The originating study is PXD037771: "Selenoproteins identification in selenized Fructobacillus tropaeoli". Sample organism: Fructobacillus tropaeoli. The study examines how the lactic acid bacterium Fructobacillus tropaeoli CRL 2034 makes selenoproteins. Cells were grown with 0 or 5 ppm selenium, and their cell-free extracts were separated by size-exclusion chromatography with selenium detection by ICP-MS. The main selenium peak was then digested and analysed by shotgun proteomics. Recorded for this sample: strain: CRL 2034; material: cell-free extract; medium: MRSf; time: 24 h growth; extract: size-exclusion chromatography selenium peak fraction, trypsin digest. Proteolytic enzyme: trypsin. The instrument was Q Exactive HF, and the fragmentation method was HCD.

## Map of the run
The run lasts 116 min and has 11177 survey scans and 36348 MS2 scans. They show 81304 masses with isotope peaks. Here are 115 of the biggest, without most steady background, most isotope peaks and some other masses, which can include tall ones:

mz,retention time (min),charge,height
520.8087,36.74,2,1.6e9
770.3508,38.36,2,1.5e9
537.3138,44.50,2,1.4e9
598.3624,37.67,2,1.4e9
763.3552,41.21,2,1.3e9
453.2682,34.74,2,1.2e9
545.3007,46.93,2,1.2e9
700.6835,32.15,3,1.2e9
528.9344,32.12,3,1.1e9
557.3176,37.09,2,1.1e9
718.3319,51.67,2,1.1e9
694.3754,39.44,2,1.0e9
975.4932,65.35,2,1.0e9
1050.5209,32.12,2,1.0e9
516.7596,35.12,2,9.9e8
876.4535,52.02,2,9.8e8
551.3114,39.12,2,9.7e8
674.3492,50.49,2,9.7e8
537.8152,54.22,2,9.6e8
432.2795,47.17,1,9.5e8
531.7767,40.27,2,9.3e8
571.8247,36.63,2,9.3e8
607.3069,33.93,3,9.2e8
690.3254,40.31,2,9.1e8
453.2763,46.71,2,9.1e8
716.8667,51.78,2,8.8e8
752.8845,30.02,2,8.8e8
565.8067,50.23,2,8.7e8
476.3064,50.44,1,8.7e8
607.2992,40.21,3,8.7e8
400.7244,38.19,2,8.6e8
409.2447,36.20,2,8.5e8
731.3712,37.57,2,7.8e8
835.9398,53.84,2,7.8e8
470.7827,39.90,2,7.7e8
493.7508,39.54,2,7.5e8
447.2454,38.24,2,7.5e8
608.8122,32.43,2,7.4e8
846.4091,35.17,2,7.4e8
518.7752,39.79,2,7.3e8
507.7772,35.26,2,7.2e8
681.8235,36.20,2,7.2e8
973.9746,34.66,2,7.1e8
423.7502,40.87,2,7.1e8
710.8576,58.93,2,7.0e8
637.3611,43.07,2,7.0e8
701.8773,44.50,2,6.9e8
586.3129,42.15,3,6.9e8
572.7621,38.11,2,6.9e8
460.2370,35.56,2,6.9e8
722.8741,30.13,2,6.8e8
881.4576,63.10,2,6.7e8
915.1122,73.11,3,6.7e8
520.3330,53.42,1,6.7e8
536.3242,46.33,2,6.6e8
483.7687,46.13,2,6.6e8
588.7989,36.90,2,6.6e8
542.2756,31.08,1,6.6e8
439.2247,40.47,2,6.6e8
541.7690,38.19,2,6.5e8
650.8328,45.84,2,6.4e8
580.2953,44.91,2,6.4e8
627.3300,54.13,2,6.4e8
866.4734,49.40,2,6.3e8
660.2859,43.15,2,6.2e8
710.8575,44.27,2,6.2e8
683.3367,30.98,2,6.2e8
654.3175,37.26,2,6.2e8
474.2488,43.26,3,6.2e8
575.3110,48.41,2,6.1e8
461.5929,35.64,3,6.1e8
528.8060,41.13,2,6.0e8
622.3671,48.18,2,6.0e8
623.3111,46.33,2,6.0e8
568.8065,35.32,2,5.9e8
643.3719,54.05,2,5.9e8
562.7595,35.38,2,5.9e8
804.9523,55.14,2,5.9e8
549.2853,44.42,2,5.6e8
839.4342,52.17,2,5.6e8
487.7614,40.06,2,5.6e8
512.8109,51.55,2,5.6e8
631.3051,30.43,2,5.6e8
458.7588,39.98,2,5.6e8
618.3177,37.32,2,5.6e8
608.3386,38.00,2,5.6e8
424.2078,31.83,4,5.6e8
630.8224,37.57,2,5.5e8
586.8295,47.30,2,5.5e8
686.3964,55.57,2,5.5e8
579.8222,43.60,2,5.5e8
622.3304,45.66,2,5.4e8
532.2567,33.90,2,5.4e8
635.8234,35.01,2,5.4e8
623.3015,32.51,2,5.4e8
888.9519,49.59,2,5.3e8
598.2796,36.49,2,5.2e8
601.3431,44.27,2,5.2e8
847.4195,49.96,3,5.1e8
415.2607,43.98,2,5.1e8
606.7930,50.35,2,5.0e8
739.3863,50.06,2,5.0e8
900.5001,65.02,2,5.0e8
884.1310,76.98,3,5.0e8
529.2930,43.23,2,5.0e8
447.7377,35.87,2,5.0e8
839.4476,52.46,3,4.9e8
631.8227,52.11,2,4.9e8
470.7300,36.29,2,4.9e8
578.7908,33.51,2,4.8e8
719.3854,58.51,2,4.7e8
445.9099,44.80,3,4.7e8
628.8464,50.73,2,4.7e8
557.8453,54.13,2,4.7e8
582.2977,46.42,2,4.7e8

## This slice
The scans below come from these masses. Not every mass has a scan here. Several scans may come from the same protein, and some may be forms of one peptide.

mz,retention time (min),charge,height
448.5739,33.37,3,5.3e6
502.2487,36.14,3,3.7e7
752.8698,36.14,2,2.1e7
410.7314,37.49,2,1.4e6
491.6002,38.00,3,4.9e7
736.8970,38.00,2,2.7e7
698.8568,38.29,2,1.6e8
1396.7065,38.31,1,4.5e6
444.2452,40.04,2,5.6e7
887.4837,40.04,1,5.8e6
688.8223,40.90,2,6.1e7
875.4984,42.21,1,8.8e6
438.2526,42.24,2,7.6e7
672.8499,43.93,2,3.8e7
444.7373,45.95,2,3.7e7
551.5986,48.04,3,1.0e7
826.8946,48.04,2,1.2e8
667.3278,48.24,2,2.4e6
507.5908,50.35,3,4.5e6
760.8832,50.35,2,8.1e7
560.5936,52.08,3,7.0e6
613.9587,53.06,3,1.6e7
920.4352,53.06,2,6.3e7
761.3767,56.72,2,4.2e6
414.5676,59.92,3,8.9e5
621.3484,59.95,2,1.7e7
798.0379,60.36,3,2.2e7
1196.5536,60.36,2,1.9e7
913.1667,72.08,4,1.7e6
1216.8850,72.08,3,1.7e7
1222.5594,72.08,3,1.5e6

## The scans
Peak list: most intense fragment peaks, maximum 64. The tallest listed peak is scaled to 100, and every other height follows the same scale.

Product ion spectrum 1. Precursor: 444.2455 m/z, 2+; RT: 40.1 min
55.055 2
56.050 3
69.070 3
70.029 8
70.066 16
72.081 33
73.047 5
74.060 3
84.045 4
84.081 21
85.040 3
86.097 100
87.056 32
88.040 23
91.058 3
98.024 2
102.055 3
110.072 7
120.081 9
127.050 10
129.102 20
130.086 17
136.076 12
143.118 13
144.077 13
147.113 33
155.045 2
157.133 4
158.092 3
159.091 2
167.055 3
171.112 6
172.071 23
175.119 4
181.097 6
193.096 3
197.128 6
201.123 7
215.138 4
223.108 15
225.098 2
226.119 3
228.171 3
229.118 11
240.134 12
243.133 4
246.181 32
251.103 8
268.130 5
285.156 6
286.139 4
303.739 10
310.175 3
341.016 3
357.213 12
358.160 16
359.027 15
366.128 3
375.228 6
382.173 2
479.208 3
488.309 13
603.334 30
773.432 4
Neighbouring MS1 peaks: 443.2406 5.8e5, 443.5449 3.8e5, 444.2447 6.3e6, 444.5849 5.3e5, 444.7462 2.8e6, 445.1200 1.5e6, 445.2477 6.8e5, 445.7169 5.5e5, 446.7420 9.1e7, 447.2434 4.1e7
First choice: NGLDLEVK (99%)
Peaks accounted for: 86.10 = immonium L/I, 147.11 = y1, 72.08 = immonium V, 246.18 = y2, 87.06 = a1, 603.33 = y5, 172.07 = b2, 88.04 = immonium D, 84.08 = immonium K-NH3, 129.10 = y1-H2O, 130.09 = y1-NH3, 358.16 = internal DLE, 144.08 = a2, 488.31 = y4, 143.12 = internal GL-CO, 357.21 = y3-H2O, 229.12 = internal LD, 201.12 = internal LD-CO, 375.23 = y3, 285.16 = b3, 171.11 = internal GL, 268.13 = b3-NH3, 286.14 = internal GLD, 84.05 = immonium E-H2O, 243.13 = internal LE, 773.43 = y7, 215.14 = internal LE-CO, 228.17 = y2-H2O, 102.06 = immonium E, 155.05 = b2-NH3, 382.17 = b4-H2O

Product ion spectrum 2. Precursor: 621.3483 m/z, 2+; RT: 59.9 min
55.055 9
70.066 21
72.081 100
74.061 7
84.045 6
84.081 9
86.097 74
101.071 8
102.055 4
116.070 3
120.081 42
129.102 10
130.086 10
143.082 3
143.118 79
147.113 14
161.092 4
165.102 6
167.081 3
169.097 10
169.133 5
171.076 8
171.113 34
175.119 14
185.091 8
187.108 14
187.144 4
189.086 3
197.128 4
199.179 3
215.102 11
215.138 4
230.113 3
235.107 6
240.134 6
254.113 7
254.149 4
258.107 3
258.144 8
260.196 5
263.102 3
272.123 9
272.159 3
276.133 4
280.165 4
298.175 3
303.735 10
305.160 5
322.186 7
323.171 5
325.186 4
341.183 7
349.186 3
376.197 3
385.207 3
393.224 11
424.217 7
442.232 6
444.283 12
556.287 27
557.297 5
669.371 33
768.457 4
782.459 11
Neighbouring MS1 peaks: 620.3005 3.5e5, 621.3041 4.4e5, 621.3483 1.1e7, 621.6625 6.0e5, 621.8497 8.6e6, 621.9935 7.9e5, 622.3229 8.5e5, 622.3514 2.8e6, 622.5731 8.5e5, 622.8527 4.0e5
First choice: GLSTTIIYAFR (99%)
Peaks accounted for: 143.12 = a2, 86.10 = immonium L/I, 120.08 = immonium F, 171.11 = b2, 669.37 = y5, 556.29 = y4, 175.12 = y1, 782.46 = y6, 393.22 = y3, 171.08 = internal ST-H2O, 258.14 = b3, 74.06 = immonium T, 341.18 = b4-H2O, 322.19 = y2, 235.11 = internal YA, 240.13 = b3-H2O, 442.23 = b5-H2O, 305.16 = y2-NH3, 187.14 = internal TI-CO, 161.09 = internal ST-CO, 215.14 = internal TI, 197.13 = internal TI-H2O, 189.09 = internal ST, 376.20 = y3-NH3

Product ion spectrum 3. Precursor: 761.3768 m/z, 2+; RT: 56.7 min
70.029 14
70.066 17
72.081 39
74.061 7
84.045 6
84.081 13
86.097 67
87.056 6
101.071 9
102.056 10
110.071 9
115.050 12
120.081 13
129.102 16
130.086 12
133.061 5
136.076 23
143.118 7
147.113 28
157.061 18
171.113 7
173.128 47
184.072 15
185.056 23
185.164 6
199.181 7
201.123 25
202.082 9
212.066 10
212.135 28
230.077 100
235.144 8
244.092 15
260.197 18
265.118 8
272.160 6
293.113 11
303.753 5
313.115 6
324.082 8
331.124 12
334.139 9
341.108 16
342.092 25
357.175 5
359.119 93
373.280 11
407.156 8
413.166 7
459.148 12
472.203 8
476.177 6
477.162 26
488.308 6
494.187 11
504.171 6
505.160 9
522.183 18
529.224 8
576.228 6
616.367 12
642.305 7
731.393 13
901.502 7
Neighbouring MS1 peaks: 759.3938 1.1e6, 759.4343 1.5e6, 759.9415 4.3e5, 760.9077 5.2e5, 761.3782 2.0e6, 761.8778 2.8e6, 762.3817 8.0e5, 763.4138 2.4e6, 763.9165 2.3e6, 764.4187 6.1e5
First choice: NN(+0.98)EYVGIDQDILK (70%) / N(+0.98)NEYVGIDQDILK (30%)
Fragments explained for the leading candidate: 230.08 = b2, 359.12 = b3, 86.10 = immonium L/I, 72.08 = immonium V, 147.11 = y1, 342.09 = b3-NH3, 136.08 = immonium Y, 260.20 = y2, 522.18 = b4, 129.10 = y1-H2O, 341.11 = b3-H2O, 244.09 = internal DQ, 84.08 = immonium K-NH3, 731.39 = y6, 130.09 = y1-NH3, 616.37 = y5, 331.12 = a3, 293.11 = internal EY, 373.28 = y3, 494.19 = a4, 102.06 = immonium E, 212.07 = b2-H2O, 202.08 = a2, 101.07 = immonium Q, 505.16 = b4-NH3, 265.12 = internal EY-CO, 472.20 = internal IDQD, 901.50 = y8, 143.12 = internal GI-CO, 171.11 = internal GI, 84.05 = immonium E-H2O, 504.17 = b4-H2O, 488.31 = y4, 87.06 = a1, 357.18 = internal IDQ

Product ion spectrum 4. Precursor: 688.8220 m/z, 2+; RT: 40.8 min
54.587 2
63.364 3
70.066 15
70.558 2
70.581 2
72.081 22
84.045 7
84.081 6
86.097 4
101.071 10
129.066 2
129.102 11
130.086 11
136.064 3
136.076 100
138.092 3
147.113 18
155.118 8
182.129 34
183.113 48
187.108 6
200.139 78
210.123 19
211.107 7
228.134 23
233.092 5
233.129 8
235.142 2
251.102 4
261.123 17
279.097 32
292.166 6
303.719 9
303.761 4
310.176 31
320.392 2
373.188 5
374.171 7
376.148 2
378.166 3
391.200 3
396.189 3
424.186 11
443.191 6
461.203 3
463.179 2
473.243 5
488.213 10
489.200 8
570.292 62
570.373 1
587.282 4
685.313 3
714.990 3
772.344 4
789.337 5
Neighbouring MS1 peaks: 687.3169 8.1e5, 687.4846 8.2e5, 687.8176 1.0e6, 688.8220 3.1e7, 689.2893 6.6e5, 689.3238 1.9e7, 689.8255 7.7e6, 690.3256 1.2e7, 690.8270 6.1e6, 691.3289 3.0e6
First choice: QVYDVSDPYYK (99%)
Peaks accounted for: 136.08 = immonium Y, 200.14 = a2, 570.29 = y4, 279.10 = internal YD, 310.18 = y2, 228.13 = b2, 72.08 = immonium V, 210.12 = b2-H2O, 147.11 = y1, 261.12 = internal PY, 70.07 = immonium P, 424.19 = internal PYY, 129.10 = y1-H2O, 130.09 = y1-NH3, 488.21 = b4-H2O, 101.07 = a1, 489.20 = b4-NH3, 233.13 = internal PY-CO, 374.17 = b3-NH3, 84.05 = immonium Q-NH3, 211.11 = b2-NH3, 292.17 = y2-H2O, 187.11 = internal VS, 84.08 = immonium K-NH3, 789.34 = b7-H2O, 473.24 = y3, 373.19 = b3-H2O, 772.34 = y6, 251.10 = internal YD-CO, 587.28 = b5-H2O, 378.17 = y6-NH3^2+, 685.31 = y5, 391.20 = b3, 463.18 = internal SDPY, 376.15 = internal DPY

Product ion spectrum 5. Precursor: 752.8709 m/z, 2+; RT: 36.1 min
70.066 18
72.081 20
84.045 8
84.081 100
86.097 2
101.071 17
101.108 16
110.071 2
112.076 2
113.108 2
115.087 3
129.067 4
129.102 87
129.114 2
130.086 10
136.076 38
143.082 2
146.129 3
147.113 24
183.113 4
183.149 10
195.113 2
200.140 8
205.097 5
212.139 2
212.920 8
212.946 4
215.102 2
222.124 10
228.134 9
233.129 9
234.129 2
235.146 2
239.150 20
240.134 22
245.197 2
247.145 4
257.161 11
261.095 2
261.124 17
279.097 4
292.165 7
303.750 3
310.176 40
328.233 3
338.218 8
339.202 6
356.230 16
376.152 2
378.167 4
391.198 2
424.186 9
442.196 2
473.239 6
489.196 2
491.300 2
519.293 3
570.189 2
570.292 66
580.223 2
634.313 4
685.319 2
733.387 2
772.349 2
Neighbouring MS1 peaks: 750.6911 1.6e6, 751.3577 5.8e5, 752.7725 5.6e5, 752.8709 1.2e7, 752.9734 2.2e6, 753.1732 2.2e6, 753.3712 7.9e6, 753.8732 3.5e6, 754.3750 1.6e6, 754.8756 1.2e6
Against scan 4, this peptide measures about 128.10 Da heavier. Recurring here: that scan's y1, y2, y3, y4, y5 and y6. Shifted by that mass: that scan's b2 to 356.23 (b3 here), b3 to 519.29 (b4 here).
First choice: KQVYDVSDPYYK (99%)
Peaks accounted for: 84.08 = immonium K-NH3, 129.10 = y1-H2O, 570.29 = y4, 310.18 = y2, 136.08 = immonium Y, 147.11 = y1, 240.13 = b2-NH3, 72.08 = immonium V, 239.15 = b2-H2O, 70.07 = immonium P, 101.07 = immonium Q, 261.12 = internal PY, 356.23 = b3, 101.11 = a1, 257.16 = b2, 130.09 = y1-NH3, 228.13 = internal QV, 424.19 = internal PYY, 233.13 = internal PY-CO, 84.05 = immonium Q-NH3, 200.14 = internal QV-CO, 338.22 = b3-H2O, 292.17 = y2-H2O, 339.20 = b3-NH3, 473.24 = y3, 634.31 = b5, 378.17 = y6-NH3^2+, 279.10 = internal YD, 519.29 = b4, 328.23 = a3, 215.10 = internal DV, 491.30 = a4, 772.35 = y6, 685.32 = y5, 391.20 = internal QVY, 733.39 = b6, 376.15 = internal DPY

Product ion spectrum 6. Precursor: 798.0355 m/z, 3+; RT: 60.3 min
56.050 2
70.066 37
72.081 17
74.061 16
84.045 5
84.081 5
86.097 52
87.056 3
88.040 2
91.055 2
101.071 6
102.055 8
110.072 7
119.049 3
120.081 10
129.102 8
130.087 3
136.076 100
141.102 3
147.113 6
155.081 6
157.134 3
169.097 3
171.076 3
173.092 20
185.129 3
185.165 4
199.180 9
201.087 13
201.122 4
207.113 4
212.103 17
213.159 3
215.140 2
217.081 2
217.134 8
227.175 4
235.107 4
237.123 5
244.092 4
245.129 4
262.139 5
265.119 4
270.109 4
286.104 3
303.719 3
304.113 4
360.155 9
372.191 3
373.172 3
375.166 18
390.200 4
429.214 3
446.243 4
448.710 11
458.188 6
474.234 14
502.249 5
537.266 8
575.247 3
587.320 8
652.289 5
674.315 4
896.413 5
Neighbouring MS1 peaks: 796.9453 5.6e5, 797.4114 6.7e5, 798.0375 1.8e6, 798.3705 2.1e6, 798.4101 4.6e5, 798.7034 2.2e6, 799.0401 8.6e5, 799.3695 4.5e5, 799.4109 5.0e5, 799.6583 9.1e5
First choice: AEPNYVISTDATYAPFDFQDK (90%)
Peaks accounted for: 136.08 = immonium Y, 86.10 = immonium L/I, 70.07 = immonium P, 173.09 = a2, 375.17 = internal PNY, 212.10 = internal PN, 72.08 = immonium V, 74.06 = y1^2+, 474.23 = internal PNYV, 201.09 = b2, 448.71 = y7^2+, 120.08 = immonium F, 360.16 = internal PFD, 129.10 = y1-H2O, 587.32 = internal PNYVI, 102.06 = immonium E, 537.27 = y4, 217.13 = internal PF-CO, 147.11 = y1, 101.07 = immonium Q, 84.08 = immonium K-NH3, 84.05 = immonium E-H2O, 237.12 = internal TY-CO, 262.14 = y2, 896.41 = y7, 652.29 = y5, 245.13 = internal PF, 304.11 = internal STD, 390.20 = y3, 207.11 = internal YA-CO, 674.32 = b6, 265.12 = internal TY, 244.09 = internal QD, 185.17 = internal VI-CO, 201.12 = internal IS, 235.11 = internal YA, 141.10 = internal AP-CO, 130.09 = y1-NH3, 575.25 = b5, 372.19 = y3-H2O, 373.17 = y3-NH3, 213.16 = internal VI, 286.10 = internal STD-H2O, 169.10 = internal AP, 87.06 = immonium N, 217.08 = internal TD, 88.04 = immonium D

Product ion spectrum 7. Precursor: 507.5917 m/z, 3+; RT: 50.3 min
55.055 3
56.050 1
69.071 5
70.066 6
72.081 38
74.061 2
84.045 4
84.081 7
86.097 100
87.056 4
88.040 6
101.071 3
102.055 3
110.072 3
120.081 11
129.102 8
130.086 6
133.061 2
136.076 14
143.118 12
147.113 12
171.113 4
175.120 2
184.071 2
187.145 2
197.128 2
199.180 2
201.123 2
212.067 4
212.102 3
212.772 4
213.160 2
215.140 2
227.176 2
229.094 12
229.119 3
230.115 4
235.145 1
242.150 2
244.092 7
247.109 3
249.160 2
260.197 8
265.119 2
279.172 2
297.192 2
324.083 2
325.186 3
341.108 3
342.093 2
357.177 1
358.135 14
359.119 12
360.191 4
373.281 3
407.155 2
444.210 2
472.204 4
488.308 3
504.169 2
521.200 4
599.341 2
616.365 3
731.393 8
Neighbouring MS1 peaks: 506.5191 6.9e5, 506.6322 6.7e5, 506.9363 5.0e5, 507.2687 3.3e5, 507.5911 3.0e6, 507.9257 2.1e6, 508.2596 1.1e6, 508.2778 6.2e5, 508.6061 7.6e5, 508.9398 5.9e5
First choice: NNEYVGIDQDILK (99%)
Peaks accounted for: 86.10 = immonium L/I, 72.08 = immonium V, 136.08 = immonium Y, 358.14 = b3, 147.11 = y1, 229.09 = b2, 359.12 = internal DQD, 143.12 = internal GI-CO, 731.39 = y6, 129.10 = y1-H2O, 260.20 = y2, 84.08 = immonium K-NH3, 244.09 = internal NE, 130.09 = y1-NH3, 88.04 = immonium D, 472.20 = internal IDQD, 87.06 = a1, 84.05 = immonium E-H2O, 521.20 = b4, 171.11 = internal GI, 212.07 = b2-NH3, 616.37 = y5, 373.28 = y3, 488.31 = y4, 229.12 = internal ID, 101.07 = immonium Q, 341.11 = b3-NH3, 102.06 = immonium E, 201.12 = internal ID-CO, 599.34 = y5-NH3, 187.15 = y3^2+, 74.06 = y1^2+, 407.16 = internal NEY, 227.18 = internal IL, 199.18 = internal IL-CO, 504.17 = b4-NH3, 357.18 = internal IDQ

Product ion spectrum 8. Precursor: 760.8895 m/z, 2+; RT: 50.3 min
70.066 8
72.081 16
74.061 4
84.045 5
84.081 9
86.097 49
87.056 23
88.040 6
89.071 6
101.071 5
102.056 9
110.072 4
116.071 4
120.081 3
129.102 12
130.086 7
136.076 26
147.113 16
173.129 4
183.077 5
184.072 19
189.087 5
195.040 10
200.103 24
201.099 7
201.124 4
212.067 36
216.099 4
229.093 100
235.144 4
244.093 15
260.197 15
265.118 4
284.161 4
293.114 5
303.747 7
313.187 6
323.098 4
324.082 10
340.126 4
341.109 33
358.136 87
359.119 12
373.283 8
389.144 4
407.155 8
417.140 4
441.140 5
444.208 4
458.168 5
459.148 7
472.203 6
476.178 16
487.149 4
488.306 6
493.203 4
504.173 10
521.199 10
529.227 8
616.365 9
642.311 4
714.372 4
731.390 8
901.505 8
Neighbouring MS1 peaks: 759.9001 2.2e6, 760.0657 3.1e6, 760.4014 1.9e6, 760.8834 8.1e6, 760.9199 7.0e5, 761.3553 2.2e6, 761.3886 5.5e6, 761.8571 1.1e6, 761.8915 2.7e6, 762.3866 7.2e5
The same neutral mass as scan 7, in a different charge state and at about the same time. Shared peaks include scan 7's b3, b4, y1, y2, y3, y4, y5 and y6.
First choice: NNEYVGIDQDILK (90%)
Peaks accounted for: 229.09 = b2, 358.14 = b3, 86.10 = immonium L/I, 212.07 = b2-NH3, 341.11 = b3-NH3, 136.08 = immonium Y, 87.06 = a1, 72.08 = immonium V, 147.11 = y1, 244.09 = internal NE, 260.20 = y2, 359.12 = internal DQD, 129.10 = y1-H2O, 521.20 = b4, 504.17 = b4-NH3, 84.08 = immonium K-NH3, 102.06 = immonium E, 616.37 = y5, 373.28 = y3, 731.39 = y6, 901.51 = y8, 407.16 = internal NEY, 130.09 = y1-NH3, 201.10 = a2, 472.20 = internal IDQD, 488.31 = y4, 88.04 = immonium D, 84.05 = immonium E-H2O, 293.11 = internal EY, 101.07 = immonium Q, 340.13 = b3-H2O, 216.10 = internal NE-CO, 493.20 = a4, 389.14 = internal NEY-H2O, 714.37 = y6-NH3, 265.12 = internal EY-CO

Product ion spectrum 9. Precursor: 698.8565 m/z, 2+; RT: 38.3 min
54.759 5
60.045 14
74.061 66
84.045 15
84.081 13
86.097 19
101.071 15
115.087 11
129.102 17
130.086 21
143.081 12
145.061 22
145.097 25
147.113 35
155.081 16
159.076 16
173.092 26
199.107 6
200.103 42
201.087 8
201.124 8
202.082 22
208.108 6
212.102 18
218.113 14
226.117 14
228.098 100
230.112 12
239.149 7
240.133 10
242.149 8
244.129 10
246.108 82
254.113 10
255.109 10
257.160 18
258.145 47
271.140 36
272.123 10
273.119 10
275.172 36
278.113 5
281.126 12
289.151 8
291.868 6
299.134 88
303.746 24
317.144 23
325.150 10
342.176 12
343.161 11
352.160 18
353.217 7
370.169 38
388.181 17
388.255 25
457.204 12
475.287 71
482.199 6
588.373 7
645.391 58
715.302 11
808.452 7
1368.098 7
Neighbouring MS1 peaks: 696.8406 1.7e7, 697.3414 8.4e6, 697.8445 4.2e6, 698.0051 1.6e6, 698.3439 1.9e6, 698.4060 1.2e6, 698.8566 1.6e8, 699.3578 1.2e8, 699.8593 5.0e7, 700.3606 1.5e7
First choice: SGTAASNYGLSLQK (99%)
Peaks accounted for: 228.10 = b3-H2O, 299.13 = b4-H2O, 246.11 = b3, 475.29 = y4, 74.06 = immonium T, 645.39 = y6, 258.15 = y2-NH3, 370.17 = b5-H2O, 275.17 = y2, 147.11 = y1, 173.09 = internal TA, 388.26 = y3, 145.10 = internal TA-CO, 317.14 = b4, 145.06 = b2, 202.08 = internal SN, 130.09 = y1-NH3, 86.10 = immonium L/I, 212.10 = internal GTA-H2O, 257.16 = y2-H2O, 388.18 = b5, 129.10 = y1-H2O, 159.08 = internal GT, 155.08 = internal TA-H2O, 101.07 = immonium Q, 84.05 = immonium Q-NH3, 226.12 = internal TAA-H2O, 218.11 = a3, 60.05 = a1, 84.08 = immonium K-NH3, 143.08 = internal AA, 457.20 = b6-H2O, 230.11 = internal GTA, 115.09 = internal AA-CO, 273.12 = internal ASN, 255.11 = internal ASN-H2O, 244.13 = internal TAA, 242.15 = internal LQ, 201.12 = internal LS, 289.15 = a4, 808.45 = y7, 588.37 = y5, 278.11 = internal NY

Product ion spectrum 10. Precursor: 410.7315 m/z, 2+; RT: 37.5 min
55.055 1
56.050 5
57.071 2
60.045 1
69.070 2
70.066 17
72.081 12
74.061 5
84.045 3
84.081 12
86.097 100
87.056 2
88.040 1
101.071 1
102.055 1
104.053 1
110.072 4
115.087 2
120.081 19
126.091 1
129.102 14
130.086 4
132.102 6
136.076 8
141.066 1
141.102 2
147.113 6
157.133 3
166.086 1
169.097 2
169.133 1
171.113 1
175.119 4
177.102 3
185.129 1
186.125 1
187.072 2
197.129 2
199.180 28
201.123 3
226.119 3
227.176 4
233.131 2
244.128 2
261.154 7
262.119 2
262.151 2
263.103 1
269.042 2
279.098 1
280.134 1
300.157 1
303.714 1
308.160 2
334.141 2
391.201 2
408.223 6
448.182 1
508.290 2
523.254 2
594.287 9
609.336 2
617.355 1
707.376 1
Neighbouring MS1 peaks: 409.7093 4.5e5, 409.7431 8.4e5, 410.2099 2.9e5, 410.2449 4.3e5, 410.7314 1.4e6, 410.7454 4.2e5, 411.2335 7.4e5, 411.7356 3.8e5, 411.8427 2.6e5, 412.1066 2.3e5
First choice: LIADFNK (99%)
Peaks accounted for: 86.10 = immonium L/I, 199.18 = a2, 120.08 = immonium F, 129.10 = y1-H2O, 84.08 = immonium K-NH3, 594.29 = y5, 261.15 = y2, 408.22 = y3, 147.11 = y1, 130.09 = y1-NH3, 227.18 = b2, 157.13 = internal IA-CO, 262.12 = internal FN, 244.13 = y2-NH3, 87.06 = immonium N, 187.07 = internal AD, 523.25 = y4, 391.20 = y3-NH3, 334.14 = internal ADF, 88.04 = immonium D, 707.38 = y6, 185.13 = internal IA, 263.10 = internal DF, 448.18 = internal ADFN, 300.16 = internal IAD

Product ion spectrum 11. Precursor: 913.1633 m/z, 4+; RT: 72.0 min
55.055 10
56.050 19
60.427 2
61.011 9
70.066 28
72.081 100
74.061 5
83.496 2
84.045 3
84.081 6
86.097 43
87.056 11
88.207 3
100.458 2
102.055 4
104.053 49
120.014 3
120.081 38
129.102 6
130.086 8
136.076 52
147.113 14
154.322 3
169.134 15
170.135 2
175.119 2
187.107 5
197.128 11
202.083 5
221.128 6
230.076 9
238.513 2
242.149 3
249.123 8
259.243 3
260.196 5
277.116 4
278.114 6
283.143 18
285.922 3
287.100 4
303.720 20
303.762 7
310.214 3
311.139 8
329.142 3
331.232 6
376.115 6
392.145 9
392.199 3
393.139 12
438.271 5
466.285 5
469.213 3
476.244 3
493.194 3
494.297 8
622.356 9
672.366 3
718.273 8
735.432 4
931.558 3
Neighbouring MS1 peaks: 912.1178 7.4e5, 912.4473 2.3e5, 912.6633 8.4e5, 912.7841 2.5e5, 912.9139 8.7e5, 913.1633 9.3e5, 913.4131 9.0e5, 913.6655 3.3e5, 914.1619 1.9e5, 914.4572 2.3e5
First choice: YFNDTDTMYNDVVN(+0.98)GNSAATFEDMPVIQYAIK selected as M+2 (55%) / YFNDTDTMYN(+0.98)DVVNGNSAATFEDMPVIQYAIK selected as M+2 (10%) / YFNDTDTMYNDVVNGN(+0.98)SAATFEDMPVIQYAIK selected as M+2 (10%) / YFN(+0.98)DTDTMYNDVVNGNSAATFEDMPVIQYAIK selected as M+2 (10%)
Fragments explained for the leading candidate: 72.08 = immonium V, 136.08 = immonium Y, 104.05 = immonium M, 86.10 = immonium L/I, 120.08 = immonium F, 70.07 = immonium P, 283.14 = a2, 169.13 = internal PV-CO, 147.11 = y1, 393.14 = internal YND, 87.06 = immonium N, 197.13 = internal PV, 230.08 = internal ND, 622.36 = y5, 392.15 = internal FED, 494.30 = y4, 249.12 = internal TF, 311.14 = b2, 130.09 = y1-NH3, 278.11 = internal YN, 84.08 = immonium K-NH3, 221.13 = internal TF-CO, 376.12 = internal EDM, 331.23 = y3, 129.10 = y1-H2O, 260.20 = y2, 74.06 = y1^2+, 438.27 = internal PVIQ, 202.08 = internal NS, 466.29 = y8^2+, 287.10 = internal N(+0.98)GN, 102.06 = immonium E, 277.12 = internal FE, 735.43 = y6, 310.21 = internal PVI, 84.05 = immonium E-H2O, 493.19 = internal TFED, 931.56 = y8, 242.15 = internal IQ

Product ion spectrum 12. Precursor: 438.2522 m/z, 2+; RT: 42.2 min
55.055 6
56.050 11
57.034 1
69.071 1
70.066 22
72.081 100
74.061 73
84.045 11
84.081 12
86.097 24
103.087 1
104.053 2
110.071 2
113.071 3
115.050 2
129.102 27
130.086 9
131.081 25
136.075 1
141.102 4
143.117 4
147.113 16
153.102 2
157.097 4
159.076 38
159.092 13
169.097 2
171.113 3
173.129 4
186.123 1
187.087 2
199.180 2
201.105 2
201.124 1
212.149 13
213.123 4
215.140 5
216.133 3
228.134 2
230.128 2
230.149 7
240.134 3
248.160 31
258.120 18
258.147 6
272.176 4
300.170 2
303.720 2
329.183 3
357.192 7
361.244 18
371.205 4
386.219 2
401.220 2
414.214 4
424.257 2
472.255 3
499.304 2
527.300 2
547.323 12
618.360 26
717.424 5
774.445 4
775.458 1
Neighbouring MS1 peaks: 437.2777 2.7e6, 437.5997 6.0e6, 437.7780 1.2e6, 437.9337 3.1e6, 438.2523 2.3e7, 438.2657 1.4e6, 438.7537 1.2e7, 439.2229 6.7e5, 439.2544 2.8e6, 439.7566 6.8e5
First choice: TGVAWITK (99%)
Peaks accounted for: 72.08 = immonium V, 74.06 = a1, 159.08 = b2, 248.16 = y2, 129.10 = y1-H2O, 618.36 = y5, 131.08 = a2, 86.10 = immonium L/I, 361.24 = y3, 147.11 = y1, 159.09 = immonium W, 547.32 = y4, 84.08 = immonium K-NH3, 130.09 = y1-NH3, 230.15 = a3, 357.19 = internal VAW, 258.15 = b3, 717.42 = y6, 215.14 = internal IT, 774.45 = y7, 272.18 = internal WI-CO, 371.21 = internal AWI, 143.12 = internal VA-CO, 414.21 = internal GVAW, 157.10 = internal GV, 472.26 = internal AWIT, 171.11 = internal VA, 240.13 = b3-H2O, 329.18 = b4, 401.22 = internal WIT, 228.13 = internal GVA, 300.17 = internal WI

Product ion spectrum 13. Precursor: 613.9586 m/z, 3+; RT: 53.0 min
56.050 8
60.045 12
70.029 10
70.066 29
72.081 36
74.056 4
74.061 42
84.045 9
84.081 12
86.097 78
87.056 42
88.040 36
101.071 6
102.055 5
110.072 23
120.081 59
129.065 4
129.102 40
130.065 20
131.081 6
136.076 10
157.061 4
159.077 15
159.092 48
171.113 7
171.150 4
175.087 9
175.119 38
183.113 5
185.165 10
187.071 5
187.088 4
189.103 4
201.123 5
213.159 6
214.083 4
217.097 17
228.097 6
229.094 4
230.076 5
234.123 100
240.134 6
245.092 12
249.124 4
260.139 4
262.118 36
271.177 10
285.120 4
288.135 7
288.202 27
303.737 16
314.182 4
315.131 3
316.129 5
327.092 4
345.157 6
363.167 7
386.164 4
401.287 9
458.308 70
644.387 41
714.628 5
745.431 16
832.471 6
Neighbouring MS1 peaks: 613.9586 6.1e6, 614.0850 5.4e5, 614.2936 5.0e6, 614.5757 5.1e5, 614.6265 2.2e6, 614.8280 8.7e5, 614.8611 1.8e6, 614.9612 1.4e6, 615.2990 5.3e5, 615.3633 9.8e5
First choice: NFTGSSADNNSTWGILR (99%)
Peaks accounted for: 234.12 = a2, 86.10 = immonium L/I, 458.31 = y4, 120.08 = immonium F, 159.09 = immonium W, 74.06 = immonium T, 87.06 = a1, 644.39 = y5, 175.12 = y1, 262.12 = b2, 88.04 = immonium D, 288.20 = y2, 745.43 = y6, 159.08 = internal TG, 60.05 = immonium S, 245.09 = b2-NH3, 271.18 = y2-NH3, 401.29 = y3, 171.11 = internal GI, 363.17 = b3, 288.14 = internal TW, 131.08 = internal TG-CO, 345.16 = b3-H2O, 832.47 = y7, 187.07 = internal AD, 230.08 = internal DN, 314.18 = y5-NH3^2+, 260.14 = internal TW-CO, 249.12 = internal FT, 229.09 = internal NN

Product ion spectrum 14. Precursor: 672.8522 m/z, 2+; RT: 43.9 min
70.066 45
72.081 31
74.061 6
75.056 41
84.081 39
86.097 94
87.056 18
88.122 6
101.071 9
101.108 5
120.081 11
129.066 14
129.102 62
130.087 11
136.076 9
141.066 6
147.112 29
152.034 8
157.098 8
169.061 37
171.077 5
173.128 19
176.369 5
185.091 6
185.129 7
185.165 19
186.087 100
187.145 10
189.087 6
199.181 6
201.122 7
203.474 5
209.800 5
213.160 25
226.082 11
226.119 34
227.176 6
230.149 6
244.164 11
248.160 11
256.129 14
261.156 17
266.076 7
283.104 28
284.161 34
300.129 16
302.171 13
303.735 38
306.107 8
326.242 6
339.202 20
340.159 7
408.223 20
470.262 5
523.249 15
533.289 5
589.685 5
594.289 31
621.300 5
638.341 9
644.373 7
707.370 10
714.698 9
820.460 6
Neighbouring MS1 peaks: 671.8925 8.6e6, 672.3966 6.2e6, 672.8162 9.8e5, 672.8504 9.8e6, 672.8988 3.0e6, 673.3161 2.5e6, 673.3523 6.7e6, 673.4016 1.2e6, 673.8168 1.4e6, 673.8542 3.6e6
Compared with scan 10, the neutral mass is about 524.24 Da heavier. Shared peaks include scan 10's y1, y2, y3, y4, y5 and y6.
First choice: GQNPQLIADFNK (99%)
Peaks accounted for: 186.09 = b2, 86.10 = immonium L/I, 129.10 = y1-H2O, 70.07 = immonium P, 84.08 = immonium K-NH3, 169.06 = b2-NH3, 226.12 = internal PQ, 594.29 = y5, 147.11 = y1, 283.10 = b3-NH3, 408.22 = y3, 339.20 = internal PQL, 87.06 = immonium N, 261.16 = y2, 300.13 = b3, 523.25 = y4, 130.09 = y1-NH3, 120.08 = immonium F, 707.37 = y6, 101.07 = immonium Q, 340.16 = internal QNP, 185.13 = internal IA, 227.18 = internal LI, 820.46 = y7, 199.18 = internal LI-CO, 621.30 = b6-NH3, 101.11 = immonium K

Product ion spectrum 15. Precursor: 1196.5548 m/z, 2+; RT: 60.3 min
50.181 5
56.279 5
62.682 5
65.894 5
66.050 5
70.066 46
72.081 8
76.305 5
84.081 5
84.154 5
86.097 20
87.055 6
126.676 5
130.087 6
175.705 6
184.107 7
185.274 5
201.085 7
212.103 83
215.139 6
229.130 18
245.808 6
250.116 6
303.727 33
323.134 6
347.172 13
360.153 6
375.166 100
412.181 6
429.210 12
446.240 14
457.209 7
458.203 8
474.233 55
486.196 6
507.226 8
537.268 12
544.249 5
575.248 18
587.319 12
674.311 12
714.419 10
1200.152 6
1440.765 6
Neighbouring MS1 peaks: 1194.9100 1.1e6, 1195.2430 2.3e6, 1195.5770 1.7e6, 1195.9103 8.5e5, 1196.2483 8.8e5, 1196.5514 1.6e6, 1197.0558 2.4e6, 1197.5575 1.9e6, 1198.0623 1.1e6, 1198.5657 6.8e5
The same neutral mass as scan 6, in a different charge state and at about the same time. Recurring here: scan 6's b2, b5, b6 and y4.
First choice: AEPNYVISTDATYAPFDFQDK (75%)
Peaks accounted for: 375.17 = internal PNY, 474.23 = internal PNYV, 70.07 = immonium P, 86.10 = immonium L/I, 575.25 = b5, 537.27 = y4, 674.31 = b6, 587.32 = internal PNYVI, 72.08 = immonium V, 201.09 = b2, 130.09 = y1-NH3, 412.18 = b4, 87.06 = immonium N, 360.15 = internal PFD, 84.08 = immonium K-NH3

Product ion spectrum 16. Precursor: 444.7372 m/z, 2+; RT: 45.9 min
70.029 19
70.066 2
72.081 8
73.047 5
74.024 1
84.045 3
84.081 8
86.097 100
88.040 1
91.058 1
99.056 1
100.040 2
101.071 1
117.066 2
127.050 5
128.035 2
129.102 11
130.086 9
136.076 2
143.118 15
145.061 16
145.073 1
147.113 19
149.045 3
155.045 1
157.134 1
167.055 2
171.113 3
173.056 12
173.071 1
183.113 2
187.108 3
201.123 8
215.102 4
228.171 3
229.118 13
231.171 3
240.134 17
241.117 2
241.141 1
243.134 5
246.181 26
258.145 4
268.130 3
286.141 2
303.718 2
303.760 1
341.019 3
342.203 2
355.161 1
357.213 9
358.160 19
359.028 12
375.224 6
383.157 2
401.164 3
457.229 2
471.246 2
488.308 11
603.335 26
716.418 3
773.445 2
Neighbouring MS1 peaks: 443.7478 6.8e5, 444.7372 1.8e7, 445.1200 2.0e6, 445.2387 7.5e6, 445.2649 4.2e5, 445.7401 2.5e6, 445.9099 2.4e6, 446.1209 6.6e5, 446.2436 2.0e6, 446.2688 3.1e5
Against scan 1, this peptide measures about 0.98 Da heavier. Recurring here: that scan's y1, y2, y3, y4, y5 and y7. Shifted by that mass: that scan's b2 to 173.06, b3 to 286.14.
First choice: N(+0.98)GLDLEVK (99%)
Peaks accounted for: 86.10 = immonium L/I, 603.34 = y5, 246.18 = y2, 358.16 = internal DLE, 147.11 = y1, 145.06 = a2, 143.12 = internal GL-CO, 229.12 = internal LD, 173.06 = b2, 488.31 = y4, 129.10 = y1-H2O, 130.09 = y1-NH3, 357.21 = y3-H2O, 72.08 = immonium V, 201.12 = internal LD-CO, 84.08 = immonium K-NH3, 375.22 = y3, 243.13 = internal LE, 258.15 = a3, 716.42 = y6, 228.17 = y2-H2O, 171.11 = internal GL, 84.05 = immonium E-H2O, 401.16 = b4, 268.13 = b3-H2O, 471.25 = internal LDLE, 286.14 = b3, 457.23 = internal DLEV, 342.20 = internal LDL, 383.16 = b4-H2O, 773.45 = y7, 155.05 = b2-H2O, 88.04 = a1

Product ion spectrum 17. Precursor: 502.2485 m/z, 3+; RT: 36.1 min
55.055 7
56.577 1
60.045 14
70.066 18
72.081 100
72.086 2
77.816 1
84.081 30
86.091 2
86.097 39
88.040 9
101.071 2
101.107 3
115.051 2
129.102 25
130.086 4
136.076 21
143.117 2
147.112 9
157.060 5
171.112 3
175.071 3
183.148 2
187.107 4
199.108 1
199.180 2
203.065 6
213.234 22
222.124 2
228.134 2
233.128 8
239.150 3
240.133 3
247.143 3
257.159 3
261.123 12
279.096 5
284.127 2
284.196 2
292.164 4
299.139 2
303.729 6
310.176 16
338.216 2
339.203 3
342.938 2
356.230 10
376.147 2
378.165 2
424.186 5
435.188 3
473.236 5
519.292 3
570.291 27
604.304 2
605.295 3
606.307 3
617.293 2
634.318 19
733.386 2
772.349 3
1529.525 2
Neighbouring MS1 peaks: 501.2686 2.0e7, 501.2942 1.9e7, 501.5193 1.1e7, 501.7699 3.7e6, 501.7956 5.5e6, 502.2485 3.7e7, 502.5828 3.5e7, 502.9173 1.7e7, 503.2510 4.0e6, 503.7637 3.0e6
Same neutral mass as scan 5, in a different charge state and at about the same time. The peaks in common include that scan's b4, b5, b6, y1, y2, y3, y4 and y6.
First choice: KQVYDVSDPYYK (99%)
Peaks accounted for: 72.08 = immonium V, 84.08 = immonium K-NH3, 570.29 = y4, 129.10 = y1-H2O, 136.08 = immonium Y, 634.32 = b5, 70.07 = immonium P, 310.18 = y2, 60.05 = immonium S, 261.12 = internal PY, 356.23 = b3, 88.04 = immonium D, 147.11 = y1, 233.13 = internal PY-CO, 203.07 = internal SD, 473.24 = y3, 279.10 = internal YD, 424.19 = internal PYY, 187.11 = internal VS, 292.16 = y2-H2O, 130.09 = y1-NH3, 175.07 = internal SD-CO, 519.29 = b4, 239.15 = b2-H2O, 772.35 = y6, 240.13 = b2-NH3, 257.16 = b2, 339.20 = b3-NH3, 101.11 = a1, 228.13 = internal QV, 378.17 = y6-NH3^2+, 338.22 = b3-H2O, 733.39 = b6, 101.07 = immonium Q, 376.15 = internal DPY, 617.29 = b5-NH3

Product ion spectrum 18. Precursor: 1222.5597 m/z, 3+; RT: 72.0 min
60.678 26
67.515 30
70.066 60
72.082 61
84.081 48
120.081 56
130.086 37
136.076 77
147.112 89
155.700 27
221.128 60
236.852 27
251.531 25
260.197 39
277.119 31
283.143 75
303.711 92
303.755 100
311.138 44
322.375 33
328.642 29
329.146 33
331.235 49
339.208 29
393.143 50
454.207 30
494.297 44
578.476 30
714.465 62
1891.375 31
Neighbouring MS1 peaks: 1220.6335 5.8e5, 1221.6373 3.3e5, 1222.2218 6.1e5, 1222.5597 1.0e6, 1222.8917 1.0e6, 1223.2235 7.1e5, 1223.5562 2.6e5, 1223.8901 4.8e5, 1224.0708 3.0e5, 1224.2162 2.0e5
First choice: YFNDTDTMYNDVVNGNSAATFEDM(+15.99)PVIQYAIK selected as M+3 (35%) / YFNDTDTM(+15.99)YNDVVNGNSAATFEDMPVIQYAIK selected as M+3 (20%)
Fragments explained for the leading candidate: 147.11 = y1, 136.08 = immonium Y, 283.14 = a2, 72.08 = immonium V, 70.07 = immonium P, 120.08 = immonium F, 393.14 = internal YND, 331.24 = y3, 84.08 = immonium K-NH3, 311.14 = b2, 494.30 = y4, 260.20 = y2, 130.09 = y1-NH3, 329.15 = internal NDV, 277.12 = internal FE

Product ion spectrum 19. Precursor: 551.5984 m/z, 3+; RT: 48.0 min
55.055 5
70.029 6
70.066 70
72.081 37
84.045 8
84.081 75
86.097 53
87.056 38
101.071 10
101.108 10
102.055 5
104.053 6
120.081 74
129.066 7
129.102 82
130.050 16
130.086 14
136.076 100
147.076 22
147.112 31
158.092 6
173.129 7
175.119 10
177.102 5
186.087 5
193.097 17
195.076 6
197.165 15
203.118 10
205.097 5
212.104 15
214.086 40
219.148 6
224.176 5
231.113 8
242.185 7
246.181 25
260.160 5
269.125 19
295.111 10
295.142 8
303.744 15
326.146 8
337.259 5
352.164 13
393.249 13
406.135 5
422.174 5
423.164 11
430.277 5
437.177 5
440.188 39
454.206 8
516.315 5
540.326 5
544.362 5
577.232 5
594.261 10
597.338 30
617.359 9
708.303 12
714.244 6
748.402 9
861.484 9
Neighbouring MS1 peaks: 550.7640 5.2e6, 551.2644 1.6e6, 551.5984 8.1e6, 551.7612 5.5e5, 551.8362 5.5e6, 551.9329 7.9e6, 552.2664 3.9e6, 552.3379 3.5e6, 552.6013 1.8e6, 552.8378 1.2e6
First choice: NPNNPGNAGGYGFFVK (99%)
Peaks accounted for: 136.08 = immonium Y, 129.10 = y1-H2O, 84.08 = immonium K-NH3, 120.08 = immonium F, 70.07 = immonium P, 440.19 = b4, 87.06 = a1, 72.08 = immonium V, 147.11 = y1, 597.34 = y5, 246.18 = y2, 269.13 = internal NPG, 212.10 = b2, 130.09 = y1-NH3, 352.16 = internal GFF, 393.25 = y3, 708.30 = b7, 423.16 = b4-NH3, 594.26 = b6, 101.11 = immonium K, 101.07 = internal AG-CO, 295.14 = internal FF, 326.15 = b3, 454.21 = internal PGNAGG, 129.07 = internal AG, 158.09 = internal NA-CO, 195.08 = b2-NH3, 186.09 = internal NA, 577.23 = b6-NH3, 205.10 = internal GF, 422.17 = b4-H2O, 177.10 = internal GF-CO
Another precursor seems to contribute: KLLMTELVR/2 at m/z 551.84, with 175.12 = y1, 242.19 = b2, 516.32 = y4, 617.36 = y5, 748.40 = y6, 861.48 = y7

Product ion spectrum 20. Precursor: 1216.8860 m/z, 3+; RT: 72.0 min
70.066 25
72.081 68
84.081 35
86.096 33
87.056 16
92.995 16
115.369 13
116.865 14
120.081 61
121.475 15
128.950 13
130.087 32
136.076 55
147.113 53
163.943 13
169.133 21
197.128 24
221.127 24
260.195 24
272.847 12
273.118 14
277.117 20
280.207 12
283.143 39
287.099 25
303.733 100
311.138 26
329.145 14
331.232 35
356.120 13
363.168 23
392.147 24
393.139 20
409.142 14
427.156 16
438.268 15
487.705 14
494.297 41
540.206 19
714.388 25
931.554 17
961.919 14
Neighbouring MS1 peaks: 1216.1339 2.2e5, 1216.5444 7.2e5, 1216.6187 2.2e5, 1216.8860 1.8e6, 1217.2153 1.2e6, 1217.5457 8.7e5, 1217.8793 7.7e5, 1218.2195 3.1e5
First choice: YFNDTDTMYNDVVNGNSAATFEDMPVIQYAIK selected as M+2 (55%)
Peaks accounted for: 72.08 = immonium V, 120.08 = immonium F, 136.08 = immonium Y, 147.11 = y1, 494.30 = y4, 283.14 = a2, 331.23 = y3, 84.08 = immonium K-NH3, 86.10 = immonium L/I, 130.09 = y1-NH3, 311.14 = b2, 70.07 = immonium P, 197.13 = internal PV, 260.20 = y2, 169.13 = internal PV-CO, 277.12 = internal FE, 393.14 = internal YND, 540.21 = b4, 931.55 = y8, 87.06 = immonium N, 438.27 = internal PVIQ, 273.12 = internal NSA, 329.15 = internal NDV

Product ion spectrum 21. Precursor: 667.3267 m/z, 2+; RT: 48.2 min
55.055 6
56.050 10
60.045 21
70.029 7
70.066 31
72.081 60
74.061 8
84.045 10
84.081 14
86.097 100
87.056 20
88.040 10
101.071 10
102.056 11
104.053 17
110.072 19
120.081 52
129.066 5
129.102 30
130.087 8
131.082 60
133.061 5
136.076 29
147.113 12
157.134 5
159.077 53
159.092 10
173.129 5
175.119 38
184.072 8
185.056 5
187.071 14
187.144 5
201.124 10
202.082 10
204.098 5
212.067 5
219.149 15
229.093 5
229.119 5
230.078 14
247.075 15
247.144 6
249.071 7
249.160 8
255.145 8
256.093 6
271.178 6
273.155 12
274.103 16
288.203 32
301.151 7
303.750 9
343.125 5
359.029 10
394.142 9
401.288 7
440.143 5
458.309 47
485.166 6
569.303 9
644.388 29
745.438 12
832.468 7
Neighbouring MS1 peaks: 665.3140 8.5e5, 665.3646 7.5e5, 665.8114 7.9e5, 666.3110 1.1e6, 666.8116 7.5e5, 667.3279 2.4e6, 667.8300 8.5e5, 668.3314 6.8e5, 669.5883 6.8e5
Against scan 13, the neutral mass is about 506.22 Da lighter. Recurring here: scan 13's y1, y2, y3, y4, y5, y6 and y7.
First choice: SADNNSTWGILR (99%)
Peaks accounted for: 86.10 = immonium L/I, 131.08 = a2, 159.08 = b2, 458.31 = y4, 175.12 = y1, 288.20 = y2, 644.39 = y5, 60.05 = a1, 87.06 = immonium N, 274.10 = b3, 230.08 = internal DN, 187.07 = internal AD, 745.44 = y6, 88.04 = immonium D, 159.09 = immonium W, 202.08 = internal NS, 184.07 = internal NS-H2O, 74.06 = immonium T, 832.47 = y7, 401.29 = y3, 485.17 = b5-NH3, 271.18 = y2-NH3, 256.09 = b3-H2O, 229.09 = internal NN

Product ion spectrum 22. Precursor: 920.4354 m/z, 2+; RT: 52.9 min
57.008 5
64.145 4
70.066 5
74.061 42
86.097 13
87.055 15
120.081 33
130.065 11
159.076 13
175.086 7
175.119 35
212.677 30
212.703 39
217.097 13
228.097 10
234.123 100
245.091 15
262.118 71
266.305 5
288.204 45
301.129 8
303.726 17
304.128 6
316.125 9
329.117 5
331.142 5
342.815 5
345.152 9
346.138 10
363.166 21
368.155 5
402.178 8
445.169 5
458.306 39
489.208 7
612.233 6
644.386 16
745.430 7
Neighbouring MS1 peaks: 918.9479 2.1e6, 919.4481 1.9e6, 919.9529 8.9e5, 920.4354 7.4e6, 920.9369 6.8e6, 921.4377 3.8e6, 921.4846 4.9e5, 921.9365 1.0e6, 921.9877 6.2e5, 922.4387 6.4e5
The same neutral mass as scan 13, at another charge and at about the same time. The peaks in common include that scan's b2, b3, y1, y2, y4, y5 and y6.
First choice: NFTGSSADNNSTWGILR (90%)
Peaks accounted for: 234.12 = a2, 262.12 = b2, 288.20 = y2, 74.06 = immonium T, 458.31 = y4, 175.12 = y1, 120.08 = immonium F, 363.17 = b3, 644.39 = y5, 87.06 = a1, 245.09 = b2-NH3, 159.08 = internal TG, 86.10 = immonium L/I, 346.14 = b3-NH3, 345.15 = b3-H2O, 316.13 = internal NNS, 402.18 = b4-H2O, 745.43 = y6, 489.21 = b5-H2O

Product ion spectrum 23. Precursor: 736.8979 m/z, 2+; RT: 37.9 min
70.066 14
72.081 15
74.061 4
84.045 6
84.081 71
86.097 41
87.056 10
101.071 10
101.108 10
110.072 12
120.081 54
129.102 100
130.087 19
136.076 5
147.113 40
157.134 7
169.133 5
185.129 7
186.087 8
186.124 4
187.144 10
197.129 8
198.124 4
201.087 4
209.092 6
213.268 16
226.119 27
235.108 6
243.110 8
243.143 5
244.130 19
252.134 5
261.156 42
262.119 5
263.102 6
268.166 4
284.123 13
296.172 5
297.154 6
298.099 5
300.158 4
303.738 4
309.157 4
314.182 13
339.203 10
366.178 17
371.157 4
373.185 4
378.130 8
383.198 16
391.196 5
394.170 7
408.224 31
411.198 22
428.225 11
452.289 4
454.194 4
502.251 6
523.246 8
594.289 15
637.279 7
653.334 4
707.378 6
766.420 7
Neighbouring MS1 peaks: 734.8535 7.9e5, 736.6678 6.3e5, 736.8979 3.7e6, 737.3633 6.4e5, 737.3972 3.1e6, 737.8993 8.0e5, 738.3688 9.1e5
Against scan 14, the neutral mass is about 128.09 Da heavier. The peaks in common include scan 14's y1, y2, y3, y4, y5 and y6. Moved by the same mass: scan 14's b2 to 314.18 (b3 here), b3 to 428.23 (b4 here).
First choice: KGQNPQLIADFNK (99%)
Peaks accounted for: 129.10 = y1-H2O, 84.08 = immonium K-NH3, 120.08 = immonium F, 261.16 = y2, 86.10 = immonium L/I, 147.11 = y1, 408.22 = y3, 226.12 = internal PQ, 411.20 = b4-NH3, 130.09 = y1-NH3, 244.13 = y2-NH3, 594.29 = y5, 70.07 = immonium P, 314.18 = b3, 428.23 = b4, 87.06 = immonium N, 339.20 = internal PQL, 101.11 = a1, 101.07 = immonium Q, 523.25 = y4, 186.09 = internal GQ, 243.11 = internal QN, 185.13 = internal IA, 766.42 = b7, 157.13 = internal IA-CO, 297.15 = b3-NH3, 707.38 = y6, 263.10 = internal DF, 235.11 = internal DF-CO, 84.05 = immonium Q-NH3, 296.17 = b3-H2O, 262.12 = internal FN, 243.14 = y2-H2O, 391.20 = y3-NH3, 198.12 = internal PQ-CO, 653.33 = b6, 186.12 = b2, 452.29 = internal PQLI, 300.16 = internal IAD

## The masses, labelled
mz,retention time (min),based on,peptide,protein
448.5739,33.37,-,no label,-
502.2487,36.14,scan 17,KQVYDVSDPYYK,glnPH2
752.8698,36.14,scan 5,KQVYDVSDPYYK,glnPH2
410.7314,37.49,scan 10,LIADFNK,glnPH2
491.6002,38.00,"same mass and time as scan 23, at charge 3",KGQNPQLIADFNK,glnPH2
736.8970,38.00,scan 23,KGQNPQLIADFNK,glnPH2
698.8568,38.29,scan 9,SGTAASNYGLSLQK,glnPH2
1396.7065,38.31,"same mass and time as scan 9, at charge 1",SGTAASNYGLSLQK,glnPH2
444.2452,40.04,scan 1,NGLDLEVK,glnPH2
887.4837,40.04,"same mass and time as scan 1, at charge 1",NGLDLEVK,glnPH2
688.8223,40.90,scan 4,QVYDVSDPYYK,glnPH2
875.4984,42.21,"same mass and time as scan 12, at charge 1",TGVAWITK,glnPH2
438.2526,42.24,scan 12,TGVAWITK,glnPH2
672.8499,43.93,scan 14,GQNPQLIADFNK,glnPH2
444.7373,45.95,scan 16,N(+0.98)GLDLEVK,glnPH2
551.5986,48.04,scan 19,NPNNPGNAGGYGFFVK,glnPH2
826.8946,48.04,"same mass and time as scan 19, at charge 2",NPNNPGNAGGYGFFVK,glnPH2
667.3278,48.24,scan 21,SADNNSTWGILR,glnPH2
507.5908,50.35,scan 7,NNEYVGIDQDILK,glnPH2
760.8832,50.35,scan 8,NNEYVGIDQDILK,glnPH2
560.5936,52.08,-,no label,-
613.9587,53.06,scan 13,NFTGSSADNNSTWGILR,glnPH2
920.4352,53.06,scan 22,NFTGSSADNNSTWGILR,glnPH2
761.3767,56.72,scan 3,NN(+0.98)EYVGIDQDILK (site uncertain),glnPH2
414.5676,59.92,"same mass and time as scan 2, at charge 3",GLSTTIIYAFR,glnPH2
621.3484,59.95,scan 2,GLSTTIIYAFR,glnPH2
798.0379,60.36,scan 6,AEPNYVISTDATYAPFDFQDK,glnPH2
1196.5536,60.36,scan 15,AEPNYVISTDATYAPFDFQDK (uncertain),"glnPH2, if the peptide is right"
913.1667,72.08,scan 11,YFNDTDTMYNDVVN(+0.98)GNSAATFEDMPVIQYAIK selected as M+2 (uncertain),glnPH2
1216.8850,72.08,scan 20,YFNDTDTMYNDVVNGNSAATFEDMPVIQYAIK selected as M+2 (uncertain),"glnPH2, if the peptide is right"
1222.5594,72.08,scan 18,YFNDTDTMYNDVVNGNSAATFEDM(+15.99)PVIQYAIK selected as M+3 (only a guess),"glnPH2, if the peptide is right"

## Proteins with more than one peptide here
- Scans 1, 2, 3, 4, 5, 6, 7, 8, 9, 10, 11, 12, 13, 14, 16, 17, 19, 21, 22 and 23: 15 peptides of Glutamine-binding protein/glutamine transport system permease (glnPH2, A0A3F3H406). These scans cover residues 29-62, 105-124, 144-157, 165-233, 258-274 and 318-328 of its 481 residues. Scans 15, 18 and 20 may belong here too.